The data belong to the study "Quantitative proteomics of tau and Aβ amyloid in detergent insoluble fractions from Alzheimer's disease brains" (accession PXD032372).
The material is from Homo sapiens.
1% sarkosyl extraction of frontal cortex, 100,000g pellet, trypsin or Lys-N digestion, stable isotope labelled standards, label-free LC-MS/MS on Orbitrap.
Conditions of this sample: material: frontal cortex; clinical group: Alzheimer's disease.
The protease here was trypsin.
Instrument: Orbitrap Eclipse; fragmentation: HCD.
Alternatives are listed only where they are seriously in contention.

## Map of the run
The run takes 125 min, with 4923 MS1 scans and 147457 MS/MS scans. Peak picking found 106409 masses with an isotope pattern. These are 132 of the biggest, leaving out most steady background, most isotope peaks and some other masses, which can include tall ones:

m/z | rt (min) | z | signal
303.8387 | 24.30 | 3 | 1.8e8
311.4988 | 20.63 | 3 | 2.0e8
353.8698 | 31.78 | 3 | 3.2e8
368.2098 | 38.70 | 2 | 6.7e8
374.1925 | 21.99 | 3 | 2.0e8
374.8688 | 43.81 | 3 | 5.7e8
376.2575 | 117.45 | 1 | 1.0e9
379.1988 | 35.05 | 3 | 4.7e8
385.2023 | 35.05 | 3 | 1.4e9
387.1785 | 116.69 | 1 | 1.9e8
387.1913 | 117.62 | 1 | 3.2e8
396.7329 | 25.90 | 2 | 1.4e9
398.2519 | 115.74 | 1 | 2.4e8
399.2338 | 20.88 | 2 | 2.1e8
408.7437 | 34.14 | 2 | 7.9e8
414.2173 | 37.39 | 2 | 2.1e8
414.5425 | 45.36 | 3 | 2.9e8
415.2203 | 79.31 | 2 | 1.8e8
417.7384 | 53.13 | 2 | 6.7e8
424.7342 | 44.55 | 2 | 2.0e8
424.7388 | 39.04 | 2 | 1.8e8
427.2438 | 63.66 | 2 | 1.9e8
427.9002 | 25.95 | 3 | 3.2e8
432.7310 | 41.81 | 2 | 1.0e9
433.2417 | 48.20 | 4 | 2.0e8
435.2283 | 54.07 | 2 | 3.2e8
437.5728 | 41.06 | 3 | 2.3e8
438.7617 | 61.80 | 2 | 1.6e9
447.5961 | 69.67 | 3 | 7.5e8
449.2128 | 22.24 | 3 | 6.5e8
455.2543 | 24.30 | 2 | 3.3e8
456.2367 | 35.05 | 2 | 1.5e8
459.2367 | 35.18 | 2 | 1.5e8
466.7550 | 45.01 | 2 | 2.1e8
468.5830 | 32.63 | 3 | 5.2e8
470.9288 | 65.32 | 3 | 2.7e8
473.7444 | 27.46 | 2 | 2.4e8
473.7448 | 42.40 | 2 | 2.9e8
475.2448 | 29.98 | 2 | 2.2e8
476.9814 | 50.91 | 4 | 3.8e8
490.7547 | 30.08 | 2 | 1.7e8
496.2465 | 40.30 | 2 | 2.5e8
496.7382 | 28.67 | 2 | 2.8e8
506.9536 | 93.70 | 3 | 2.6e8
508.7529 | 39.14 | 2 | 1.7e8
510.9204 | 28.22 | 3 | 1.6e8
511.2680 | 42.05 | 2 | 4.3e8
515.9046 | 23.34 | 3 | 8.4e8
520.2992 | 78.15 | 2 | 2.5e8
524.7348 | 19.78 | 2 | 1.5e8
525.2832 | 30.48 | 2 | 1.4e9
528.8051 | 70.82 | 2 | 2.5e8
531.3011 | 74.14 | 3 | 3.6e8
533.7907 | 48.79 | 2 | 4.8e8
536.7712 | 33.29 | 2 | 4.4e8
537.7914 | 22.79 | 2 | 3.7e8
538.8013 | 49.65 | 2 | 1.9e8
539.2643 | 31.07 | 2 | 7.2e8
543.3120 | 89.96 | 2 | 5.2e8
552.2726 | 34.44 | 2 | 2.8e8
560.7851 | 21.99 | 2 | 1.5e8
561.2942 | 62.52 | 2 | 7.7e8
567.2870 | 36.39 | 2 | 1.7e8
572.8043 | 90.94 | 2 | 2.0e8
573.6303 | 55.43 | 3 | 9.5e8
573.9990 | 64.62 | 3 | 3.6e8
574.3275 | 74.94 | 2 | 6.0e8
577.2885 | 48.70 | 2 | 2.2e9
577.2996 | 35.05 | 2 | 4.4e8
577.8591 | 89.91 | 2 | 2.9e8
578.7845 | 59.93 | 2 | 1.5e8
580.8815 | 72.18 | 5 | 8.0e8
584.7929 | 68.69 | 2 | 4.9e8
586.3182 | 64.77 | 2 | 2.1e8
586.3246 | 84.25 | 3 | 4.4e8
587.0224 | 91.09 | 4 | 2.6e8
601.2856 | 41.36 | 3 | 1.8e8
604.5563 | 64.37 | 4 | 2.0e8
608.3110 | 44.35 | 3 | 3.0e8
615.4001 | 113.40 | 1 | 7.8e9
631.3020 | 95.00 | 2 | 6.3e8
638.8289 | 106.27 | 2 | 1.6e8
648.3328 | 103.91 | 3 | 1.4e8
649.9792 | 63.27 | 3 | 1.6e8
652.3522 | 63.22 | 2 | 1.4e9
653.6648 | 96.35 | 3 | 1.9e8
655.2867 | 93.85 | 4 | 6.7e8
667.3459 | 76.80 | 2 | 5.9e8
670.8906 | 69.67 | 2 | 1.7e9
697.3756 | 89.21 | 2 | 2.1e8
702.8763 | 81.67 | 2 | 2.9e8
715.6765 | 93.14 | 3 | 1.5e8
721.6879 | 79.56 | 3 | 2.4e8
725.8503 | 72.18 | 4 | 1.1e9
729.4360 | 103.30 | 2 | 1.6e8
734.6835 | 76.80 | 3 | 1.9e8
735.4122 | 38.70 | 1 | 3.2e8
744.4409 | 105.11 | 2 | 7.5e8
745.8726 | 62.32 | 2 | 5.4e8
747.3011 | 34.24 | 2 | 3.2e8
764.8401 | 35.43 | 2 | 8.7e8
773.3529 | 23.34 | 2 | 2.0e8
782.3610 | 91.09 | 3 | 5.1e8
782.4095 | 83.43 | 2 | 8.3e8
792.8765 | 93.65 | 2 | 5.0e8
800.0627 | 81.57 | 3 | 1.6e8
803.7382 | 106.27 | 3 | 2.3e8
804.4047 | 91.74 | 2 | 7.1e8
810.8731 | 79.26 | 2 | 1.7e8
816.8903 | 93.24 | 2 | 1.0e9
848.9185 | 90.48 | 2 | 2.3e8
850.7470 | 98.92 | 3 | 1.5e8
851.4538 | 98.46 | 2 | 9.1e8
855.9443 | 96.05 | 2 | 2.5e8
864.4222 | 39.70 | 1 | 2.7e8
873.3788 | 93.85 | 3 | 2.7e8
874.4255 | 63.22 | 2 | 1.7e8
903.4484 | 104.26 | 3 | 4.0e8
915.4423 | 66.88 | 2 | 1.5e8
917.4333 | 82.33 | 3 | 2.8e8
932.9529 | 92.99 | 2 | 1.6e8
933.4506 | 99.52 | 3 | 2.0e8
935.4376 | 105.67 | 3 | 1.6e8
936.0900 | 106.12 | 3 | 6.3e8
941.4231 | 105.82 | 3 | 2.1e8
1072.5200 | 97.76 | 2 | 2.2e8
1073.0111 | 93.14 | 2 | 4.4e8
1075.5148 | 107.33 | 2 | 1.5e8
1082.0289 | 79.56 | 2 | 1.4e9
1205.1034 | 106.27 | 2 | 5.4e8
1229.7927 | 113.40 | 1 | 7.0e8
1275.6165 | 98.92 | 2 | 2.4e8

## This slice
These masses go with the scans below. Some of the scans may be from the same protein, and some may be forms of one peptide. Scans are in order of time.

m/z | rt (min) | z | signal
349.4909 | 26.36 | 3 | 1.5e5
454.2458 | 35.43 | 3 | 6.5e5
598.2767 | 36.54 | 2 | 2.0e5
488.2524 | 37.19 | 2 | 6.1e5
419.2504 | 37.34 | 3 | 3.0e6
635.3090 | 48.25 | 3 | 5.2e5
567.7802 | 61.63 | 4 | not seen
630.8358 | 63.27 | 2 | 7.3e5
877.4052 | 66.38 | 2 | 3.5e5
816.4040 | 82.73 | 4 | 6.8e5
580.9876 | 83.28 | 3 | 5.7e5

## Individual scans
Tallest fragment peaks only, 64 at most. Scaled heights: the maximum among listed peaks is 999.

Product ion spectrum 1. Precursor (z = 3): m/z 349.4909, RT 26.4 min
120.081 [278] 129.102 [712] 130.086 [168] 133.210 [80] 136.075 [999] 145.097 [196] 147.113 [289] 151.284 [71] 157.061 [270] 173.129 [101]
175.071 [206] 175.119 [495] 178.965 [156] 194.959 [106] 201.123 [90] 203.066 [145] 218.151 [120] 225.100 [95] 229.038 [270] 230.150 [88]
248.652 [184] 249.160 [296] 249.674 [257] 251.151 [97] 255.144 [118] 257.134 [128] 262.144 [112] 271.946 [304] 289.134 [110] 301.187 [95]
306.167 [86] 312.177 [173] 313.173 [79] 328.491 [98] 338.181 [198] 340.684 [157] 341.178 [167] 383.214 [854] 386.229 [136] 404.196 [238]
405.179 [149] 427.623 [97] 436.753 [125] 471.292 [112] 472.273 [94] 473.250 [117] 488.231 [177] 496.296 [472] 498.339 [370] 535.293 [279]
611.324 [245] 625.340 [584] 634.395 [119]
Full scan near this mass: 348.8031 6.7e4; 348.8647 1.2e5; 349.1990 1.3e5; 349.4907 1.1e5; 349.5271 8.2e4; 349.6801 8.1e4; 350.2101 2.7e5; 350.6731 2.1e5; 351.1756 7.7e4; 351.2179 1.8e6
Rank 1: unidentified

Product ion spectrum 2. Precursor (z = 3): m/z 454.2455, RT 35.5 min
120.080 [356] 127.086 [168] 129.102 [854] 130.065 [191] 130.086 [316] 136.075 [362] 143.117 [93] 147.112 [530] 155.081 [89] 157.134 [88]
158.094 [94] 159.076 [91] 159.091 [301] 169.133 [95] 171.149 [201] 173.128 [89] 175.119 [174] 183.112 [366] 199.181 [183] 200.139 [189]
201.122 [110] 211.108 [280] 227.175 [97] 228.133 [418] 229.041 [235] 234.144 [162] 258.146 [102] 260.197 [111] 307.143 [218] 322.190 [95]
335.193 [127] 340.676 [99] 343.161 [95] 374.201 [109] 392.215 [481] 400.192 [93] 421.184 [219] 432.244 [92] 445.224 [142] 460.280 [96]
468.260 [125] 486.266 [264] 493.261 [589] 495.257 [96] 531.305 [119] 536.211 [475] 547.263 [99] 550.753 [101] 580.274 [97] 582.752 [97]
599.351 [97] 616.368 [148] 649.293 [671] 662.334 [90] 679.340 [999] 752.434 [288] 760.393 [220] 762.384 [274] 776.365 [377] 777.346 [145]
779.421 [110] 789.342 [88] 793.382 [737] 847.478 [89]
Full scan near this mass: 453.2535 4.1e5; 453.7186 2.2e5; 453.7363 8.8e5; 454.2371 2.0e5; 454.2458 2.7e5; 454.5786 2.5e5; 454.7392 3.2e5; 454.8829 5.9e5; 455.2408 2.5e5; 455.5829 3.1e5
Rank 1: GKVNSIIIDNC[Carbamidomethyl]K - 99%
Source protein: Adenylyl cyclase-associated protein 2 (CAP2, P40123)
Peak identities: 147.112 is y1 +K; 307.143 is y2 +C[Carbamidomethyl]; 421.184 is y3 +N; 536.211 is y4 +D; 649.293 is y5 +I; 762.384 is y6 +I; 486.266 is b5; 599.351 is b6 +I; 129.102 is y1-H2O; 130.086 is y1-NH3; 468.260 is b5-H2O; 343.161 is int. IDN
Another precursor seems to contribute: LNWTGTSK (2+), giving 228.133 is b2; 234.144 is y2; 335.193 is y3; 392.215 is y4; 493.261 is y5; 679.340 is y6; 793.382 is y7

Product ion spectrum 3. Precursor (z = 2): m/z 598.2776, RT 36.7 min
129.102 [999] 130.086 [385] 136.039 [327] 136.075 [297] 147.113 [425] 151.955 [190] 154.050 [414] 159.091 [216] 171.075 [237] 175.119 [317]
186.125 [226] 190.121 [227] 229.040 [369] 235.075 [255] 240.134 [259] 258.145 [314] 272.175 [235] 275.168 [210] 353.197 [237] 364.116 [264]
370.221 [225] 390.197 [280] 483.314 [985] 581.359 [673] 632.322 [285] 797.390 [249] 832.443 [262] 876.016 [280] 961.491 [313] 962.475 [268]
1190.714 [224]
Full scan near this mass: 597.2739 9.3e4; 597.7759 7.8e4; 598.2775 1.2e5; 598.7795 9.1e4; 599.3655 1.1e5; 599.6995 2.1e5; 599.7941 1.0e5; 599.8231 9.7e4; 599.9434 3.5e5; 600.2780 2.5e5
Rank 1: SM[Oxidation]ESIEIDQK - 99%
Source protein: Dual specificity mitogen-activated protein kinase kinase 7 (MAP2K7, O14733)
Peak identities: 147.113 is y1 +K; 275.168 is y2 +Q; 390.197 is y3 +D; 632.322 is y5 +EI; 832.443 is y7 +SI; 961.491 is y8 +E; 235.075 is b2 +SM[Oxidation]; 364.116 is b3 +E; 129.102 is y1-H2O; 130.086 is y1-NH3; 258.145 is y2-NH3; 171.075 is b2-CH4SO

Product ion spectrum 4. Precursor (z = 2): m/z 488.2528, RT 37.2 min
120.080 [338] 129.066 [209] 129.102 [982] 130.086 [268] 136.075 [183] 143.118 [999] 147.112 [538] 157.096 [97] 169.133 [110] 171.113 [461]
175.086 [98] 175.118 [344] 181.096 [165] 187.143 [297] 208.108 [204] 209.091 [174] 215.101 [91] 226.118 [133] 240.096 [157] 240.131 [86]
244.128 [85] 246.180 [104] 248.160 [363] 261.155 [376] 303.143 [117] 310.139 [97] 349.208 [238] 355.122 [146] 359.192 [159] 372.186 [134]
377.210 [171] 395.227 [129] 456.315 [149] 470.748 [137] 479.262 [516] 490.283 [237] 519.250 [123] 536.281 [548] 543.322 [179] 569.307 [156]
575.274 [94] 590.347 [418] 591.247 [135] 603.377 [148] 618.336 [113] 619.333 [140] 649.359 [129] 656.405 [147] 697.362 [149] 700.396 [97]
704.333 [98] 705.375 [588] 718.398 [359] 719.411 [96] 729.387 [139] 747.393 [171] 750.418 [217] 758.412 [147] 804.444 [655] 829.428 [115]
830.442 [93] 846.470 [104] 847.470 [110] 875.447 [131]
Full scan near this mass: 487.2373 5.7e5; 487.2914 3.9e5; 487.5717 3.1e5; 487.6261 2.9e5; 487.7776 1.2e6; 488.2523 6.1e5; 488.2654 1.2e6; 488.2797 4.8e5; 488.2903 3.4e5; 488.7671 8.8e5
Rank 1: EQDLLETK - 99%
Source protein: Leucine zipper putative tumor suppressor 1 (LZTS1, Q9Y250)
Peak identities: 147.112 is y1 +K; 248.160 is y2 +T; 377.210 is y3 +E; 490.283 is y4 +L; 603.377 is y5 +L; 718.398 is y6 +D; 846.470 is y7 +Q; 129.102 is y1-H2O; 130.086 is y1-NH3; 359.192 is y3-H2O; 700.396 is y6-H2O; 829.428 is y7-NH3; 240.096 is b2-H2O; 355.122 is b3-H2O; 847.470 is y7 13C

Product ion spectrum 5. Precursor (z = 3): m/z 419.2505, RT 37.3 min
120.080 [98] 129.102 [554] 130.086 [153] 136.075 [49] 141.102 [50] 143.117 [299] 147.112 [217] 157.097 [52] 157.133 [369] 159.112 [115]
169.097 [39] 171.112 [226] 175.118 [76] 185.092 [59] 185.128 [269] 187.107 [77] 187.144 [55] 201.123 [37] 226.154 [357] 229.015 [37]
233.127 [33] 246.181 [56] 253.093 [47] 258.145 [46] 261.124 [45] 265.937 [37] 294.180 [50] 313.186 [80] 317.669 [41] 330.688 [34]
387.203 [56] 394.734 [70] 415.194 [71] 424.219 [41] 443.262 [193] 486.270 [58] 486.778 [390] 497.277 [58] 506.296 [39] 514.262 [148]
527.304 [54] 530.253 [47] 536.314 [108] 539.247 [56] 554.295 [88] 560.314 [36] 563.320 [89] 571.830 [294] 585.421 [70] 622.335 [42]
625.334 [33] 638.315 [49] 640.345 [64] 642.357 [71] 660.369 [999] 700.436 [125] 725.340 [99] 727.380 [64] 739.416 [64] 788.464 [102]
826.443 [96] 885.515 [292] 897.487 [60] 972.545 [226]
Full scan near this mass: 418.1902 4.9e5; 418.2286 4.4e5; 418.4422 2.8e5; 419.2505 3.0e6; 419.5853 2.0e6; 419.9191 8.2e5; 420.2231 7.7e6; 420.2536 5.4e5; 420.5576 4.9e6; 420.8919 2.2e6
Rank 1: IAVSPKPGPYVK - 99%
Source protein: Adenylyl cyclase-associated protein 2 (CAP2, P40123)
Peak identities: 147.112 is y1 +K; 246.181 is y2 +V; 506.296 is y4 +PY; 563.320 is y5 +G; 660.369 is y6 +P; 330.688 is y6(2+); 788.464 is y7 +K; 394.734 is y7(2+); 885.515 is y8 +P; 443.262 is y8(2+); 972.545 is y9 +S; 486.778 is y9(2+); 536.314 is y10(2+) +V; 571.830 is y11(2+) +A; 185.128 is b2 +IA; 129.102 is y1-H2O; 130.086 is y1-NH3; 527.304 is y10-H2O(2+); 497.277 is b10-NH3(2+); 157.133 is a2; 143.117 is int. AV-CO; 157.097 is int. SP-CO; 159.112 is int. VS-CO; 169.097 is int. VS-H2O; 171.112 is int. AV; 185.092 is int. SP; 187.107 is int. VS; 226.154 is int. PK; 233.127 is int. PY-CO; 258.145 is int. AVS; 261.124 is int. PY; 313.186 is int. SPK; 415.194 is int. PGPY; 514.262 is int. PGPYV; 640.345 is int. PKPGPY; 136.075 is imm. Y

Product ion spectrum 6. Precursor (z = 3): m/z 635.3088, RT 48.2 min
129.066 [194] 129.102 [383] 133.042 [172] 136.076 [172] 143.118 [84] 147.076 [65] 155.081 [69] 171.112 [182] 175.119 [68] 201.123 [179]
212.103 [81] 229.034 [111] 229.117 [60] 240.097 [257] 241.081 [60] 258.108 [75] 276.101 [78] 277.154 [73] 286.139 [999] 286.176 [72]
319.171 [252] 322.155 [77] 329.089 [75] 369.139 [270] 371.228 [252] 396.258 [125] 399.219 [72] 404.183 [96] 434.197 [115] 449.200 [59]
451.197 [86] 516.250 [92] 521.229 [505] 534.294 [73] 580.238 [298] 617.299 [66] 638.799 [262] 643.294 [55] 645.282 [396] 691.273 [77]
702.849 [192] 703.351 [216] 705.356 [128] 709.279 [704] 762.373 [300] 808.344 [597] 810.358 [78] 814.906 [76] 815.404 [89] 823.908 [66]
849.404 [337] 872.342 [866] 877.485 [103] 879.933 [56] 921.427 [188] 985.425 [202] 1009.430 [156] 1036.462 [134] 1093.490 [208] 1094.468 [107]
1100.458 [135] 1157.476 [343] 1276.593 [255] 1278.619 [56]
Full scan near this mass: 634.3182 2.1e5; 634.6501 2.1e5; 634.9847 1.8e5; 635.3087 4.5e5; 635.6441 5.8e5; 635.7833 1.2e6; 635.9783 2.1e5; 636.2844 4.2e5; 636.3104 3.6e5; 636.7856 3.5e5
Rank 1: EQELKPGLC[Carbamidomethyl]SGALSDSGR - 99%
Source protein: Leucine zipper putative tumor suppressor 1 (LZTS1, Q9Y250)
Peak identities: 175.119 is y1 +R; 319.171 is y3 +SG; 434.197 is y4 +D; 521.229 is y5 +S; 705.356 is y7 +AL; 762.373 is y8 +G; 849.404 is y9 +S; 1009.430 is y10 +C[Carbamidomethyl]; 1276.593 is y13 +PGL; 638.799 is y13(2+); 702.849 is y14(2+) +K; 823.908 is y16(2+) +EL; 258.108 is b2 +EQ; 814.906 is y16-H2O(2+); 815.404 is y16-NH3(2+); 240.097 is b2-H2O; 241.081 is b2-NH3; 369.139 is b3-H2O; 877.485 is b8-H2O; 371.228 is int. ELK; 396.258 is int. LKPG; 133.042 is imm. C(cam); 703.351 is y14(2+) 13C
Another precursor seems to contribute: LGDLYEEEM[Oxidation]R (2+), giving 171.112 is b2; 286.139 is b3; 322.155 is y2; 451.197 is y3; 580.238 is y4; 709.279 is y5; 872.342 is y6; 985.425 is y7; 1100.458 is y8; 1157.476 is y9

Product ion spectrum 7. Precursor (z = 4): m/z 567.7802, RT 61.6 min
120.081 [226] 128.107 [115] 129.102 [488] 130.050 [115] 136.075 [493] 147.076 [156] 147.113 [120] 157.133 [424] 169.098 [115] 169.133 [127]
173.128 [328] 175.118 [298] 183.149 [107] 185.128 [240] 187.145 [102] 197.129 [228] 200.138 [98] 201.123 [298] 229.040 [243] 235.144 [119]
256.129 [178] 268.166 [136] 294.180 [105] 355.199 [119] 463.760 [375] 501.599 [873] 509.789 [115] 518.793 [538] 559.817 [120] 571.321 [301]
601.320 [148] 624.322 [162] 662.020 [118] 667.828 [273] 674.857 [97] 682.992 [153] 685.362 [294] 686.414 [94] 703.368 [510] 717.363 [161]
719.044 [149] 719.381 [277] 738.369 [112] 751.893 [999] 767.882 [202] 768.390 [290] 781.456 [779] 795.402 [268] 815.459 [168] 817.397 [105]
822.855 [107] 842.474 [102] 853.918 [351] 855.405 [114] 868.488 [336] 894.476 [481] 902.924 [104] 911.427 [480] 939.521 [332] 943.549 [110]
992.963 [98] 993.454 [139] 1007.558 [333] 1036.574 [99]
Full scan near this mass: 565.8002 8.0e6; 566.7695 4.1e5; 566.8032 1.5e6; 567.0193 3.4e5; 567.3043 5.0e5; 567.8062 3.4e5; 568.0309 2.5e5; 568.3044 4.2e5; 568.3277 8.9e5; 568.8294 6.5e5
Rank 1: ALVYDGDTVSVHRPSFYADR - 99%
Source protein: Phosphatidylinositol 4-phosphate 5-kinase type-1 beta (PIP5K1B, O14986)
Peak identities: 175.118 is y1 +R; 855.405 is y7; 624.322 is y10(2+) +VHR; 667.828 is y11(2+) +S; 717.363 is y12(2+) +V; 767.882 is y13(2+) +T; 853.918 is y15(2+) +GD; 911.427 is y16(2+) +D; 992.963 is y17(2+) +Y; 185.128 is b2 +AL; 902.924 is y16-NH3(2+); 157.133 is a2; 120.081 is imm. F; 136.075 is imm. Y; 768.390 is y13(2+) 13C
Another precursor seems to contribute: VTPGFEEKEGELLVR (3+), giving 201.123 is b2; 355.199 is b4; 686.414 is y6; 815.459 is y7; 943.549 is y8

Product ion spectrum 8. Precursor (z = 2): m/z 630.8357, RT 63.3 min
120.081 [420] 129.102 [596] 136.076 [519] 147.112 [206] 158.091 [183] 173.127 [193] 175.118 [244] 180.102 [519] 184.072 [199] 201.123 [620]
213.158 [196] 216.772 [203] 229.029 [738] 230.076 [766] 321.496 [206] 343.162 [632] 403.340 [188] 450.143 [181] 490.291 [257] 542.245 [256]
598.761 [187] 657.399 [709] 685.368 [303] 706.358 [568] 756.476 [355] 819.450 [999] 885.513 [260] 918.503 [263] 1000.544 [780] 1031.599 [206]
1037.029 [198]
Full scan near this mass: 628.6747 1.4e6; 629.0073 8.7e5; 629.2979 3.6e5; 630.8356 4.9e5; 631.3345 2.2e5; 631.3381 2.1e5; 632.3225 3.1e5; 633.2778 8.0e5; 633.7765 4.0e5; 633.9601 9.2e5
Rank 1: NDLVISETELK - 99%
Source protein: Adenylyl cyclase-associated protein 2 (CAP2, P40123)
Peak identities: 147.112 is y1 +K; 490.291 is y4 +TEL; 706.358 is y6 +SE; 819.450 is y7 +I; 918.503 is y8 +V; 1031.599 is y9 +L; 230.076 is b2 +ND; 343.162 is b3 +L; 129.102 is y1-H2O

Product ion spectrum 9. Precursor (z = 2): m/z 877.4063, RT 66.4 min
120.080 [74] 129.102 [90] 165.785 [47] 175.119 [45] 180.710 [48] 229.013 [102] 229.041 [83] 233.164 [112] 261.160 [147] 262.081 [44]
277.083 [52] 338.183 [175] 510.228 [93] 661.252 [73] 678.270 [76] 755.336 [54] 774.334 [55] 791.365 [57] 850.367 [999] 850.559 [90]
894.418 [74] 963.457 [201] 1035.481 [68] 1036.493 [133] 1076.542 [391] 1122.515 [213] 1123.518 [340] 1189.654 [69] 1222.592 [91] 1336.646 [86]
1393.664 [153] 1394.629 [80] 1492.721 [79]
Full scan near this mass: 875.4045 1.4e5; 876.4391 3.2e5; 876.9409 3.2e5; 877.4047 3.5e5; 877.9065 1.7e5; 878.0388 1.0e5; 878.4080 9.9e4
Rank 1: SSEM[Oxidation]NILIPQDGDYR - 90%
Source protein: Adenylyl cyclase-associated protein 2 (CAP2, P40123)
Peak identities: 175.119 is y1 +R; 338.183 is y2 +Y; 510.228 is y4 +GD; 850.367 is y7 +PQD; 963.457 is y8 +I; 1076.542 is y9 +L; 678.270 is b6; 791.365 is b7 +L; 661.252 is b6-NH3; 774.334 is b7-NH3; 277.083 is int. EM[Oxidation]

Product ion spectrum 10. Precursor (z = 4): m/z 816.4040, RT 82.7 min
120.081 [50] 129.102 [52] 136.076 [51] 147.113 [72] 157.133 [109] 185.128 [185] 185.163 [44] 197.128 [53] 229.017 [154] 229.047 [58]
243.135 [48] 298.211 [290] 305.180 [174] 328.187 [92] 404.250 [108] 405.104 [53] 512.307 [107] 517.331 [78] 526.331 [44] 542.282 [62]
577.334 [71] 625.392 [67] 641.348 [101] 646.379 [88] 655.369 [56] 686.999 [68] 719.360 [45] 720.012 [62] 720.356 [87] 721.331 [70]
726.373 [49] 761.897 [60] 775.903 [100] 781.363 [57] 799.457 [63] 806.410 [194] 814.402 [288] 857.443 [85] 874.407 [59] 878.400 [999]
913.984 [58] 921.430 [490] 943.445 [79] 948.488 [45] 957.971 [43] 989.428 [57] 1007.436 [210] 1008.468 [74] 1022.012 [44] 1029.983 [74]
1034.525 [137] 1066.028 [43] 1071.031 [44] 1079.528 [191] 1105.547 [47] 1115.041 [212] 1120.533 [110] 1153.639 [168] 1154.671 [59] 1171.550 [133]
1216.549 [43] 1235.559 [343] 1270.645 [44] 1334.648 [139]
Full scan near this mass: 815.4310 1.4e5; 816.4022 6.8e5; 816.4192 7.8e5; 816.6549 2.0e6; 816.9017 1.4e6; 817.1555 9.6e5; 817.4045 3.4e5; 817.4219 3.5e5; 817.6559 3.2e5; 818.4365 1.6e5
Rank 1: VPTISINKTEGC[Carbamidomethyl]HIYLSEDALDC[Carbamidomethyl]EIVSAK - 99%
Source protein: Adenylyl cyclase-associated protein 2 (CAP2, P40123)
Peak identities: 147.113 is y1 +K; 305.180 is y3 +SA; 404.250 is y4 +V; 517.331 is y5 +I; 646.379 is y6 +E; 806.410 is y7 +C[Carbamidomethyl]; 921.430 is y8 +D; 1034.525 is y9 +L; 1105.547 is y10 +A; 197.128 is b2 +VP; 719.360 is b13(2+); 775.903 is b14(2+) +I; 857.443 is b15(2+) +Y; 913.984 is b16(2+) +L; 1022.012 is b18(2+) +SE; 1079.528 is b19(2+) +D; 720.012 is b19(3+); 1115.041 is b20(2+) +A; 129.102 is y1-H2O; 948.488 is b17-H2O(2+); 1071.031 is b19-NH3(2+); 405.104 is int. DC[Carbamidomethyl]E; 136.076 is imm. Y
Another precursor seems to contribute: AILVDLEPGTM[Oxidation]DSVR (2+), giving 185.128 is b2; 298.211 is b3; 512.307 is b5; 625.392 is b6; 878.400 is y8; 1120.533 is y10; 1235.559 is y11

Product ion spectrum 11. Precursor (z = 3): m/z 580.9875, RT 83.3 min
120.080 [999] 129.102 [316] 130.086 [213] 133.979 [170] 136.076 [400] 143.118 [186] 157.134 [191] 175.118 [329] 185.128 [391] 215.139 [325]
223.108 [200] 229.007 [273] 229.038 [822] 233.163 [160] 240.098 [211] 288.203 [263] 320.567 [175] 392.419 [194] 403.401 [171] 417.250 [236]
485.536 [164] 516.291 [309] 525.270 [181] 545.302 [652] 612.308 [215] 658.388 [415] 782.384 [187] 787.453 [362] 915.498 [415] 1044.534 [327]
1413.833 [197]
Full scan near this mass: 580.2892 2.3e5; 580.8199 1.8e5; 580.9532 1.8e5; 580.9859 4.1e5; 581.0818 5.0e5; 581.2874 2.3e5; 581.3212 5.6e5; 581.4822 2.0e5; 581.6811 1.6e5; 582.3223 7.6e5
Rank 1: EKVNLLEQELQELR - 99%
Source protein: Leucine zipper putative tumor suppressor 1 (LZTS1, Q9Y250)
Peak identities: 175.118 is y1 +R; 288.203 is y2 +L; 417.250 is y3 +E; 545.302 is y4 +Q; 658.388 is y5 +L; 915.498 is y7 +QE; 1044.534 is y8 +E

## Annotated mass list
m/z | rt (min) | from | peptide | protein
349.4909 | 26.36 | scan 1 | unknown | -
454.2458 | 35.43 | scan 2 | GKVNSIIIDNC[Carbamidomethyl]K | CAP2
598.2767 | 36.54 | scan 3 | SM[Oxidation]ESIEIDQK | MAP2K7
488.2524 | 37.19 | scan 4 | EQDLLETK | LZTS1
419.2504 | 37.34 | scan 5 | IAVSPKPGPYVK | CAP2
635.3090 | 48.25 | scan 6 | EQELKPGLC[Carbamidomethyl]SGALSDSGR | LZTS1
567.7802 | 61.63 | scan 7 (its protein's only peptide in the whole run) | ALVYDGDTVSVHRPSFYADR | PIP5K1B (rests on one peptide)
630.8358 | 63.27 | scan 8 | NDLVISETELK | CAP2
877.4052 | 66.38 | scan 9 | SSEM[Oxidation]NILIPQDGDYR | CAP2
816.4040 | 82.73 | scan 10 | VPTISINKTEGC[Carbamidomethyl]HIYLSEDALDC[Carbamidomethyl]EIVSAK | CAP2
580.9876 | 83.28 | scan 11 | EKVNLLEQELQELR | LZTS1

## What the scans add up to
- Scans 2, 5, 8, 9 and 10: 5 peptides of Adenylyl cyclase-associated protein 2 (CAP2, P40123). These scans cover residues 146-157, 341-351, 368-379 and 408-451 of its 477 residues.
- Scans 4, 6 and 11: 3 peptides of Leucine zipper putative tumor suppressor 1 (LZTS1, Q9Y250). These scans cover residues 159-176, 355-362 and 466-479 of its 596 residues.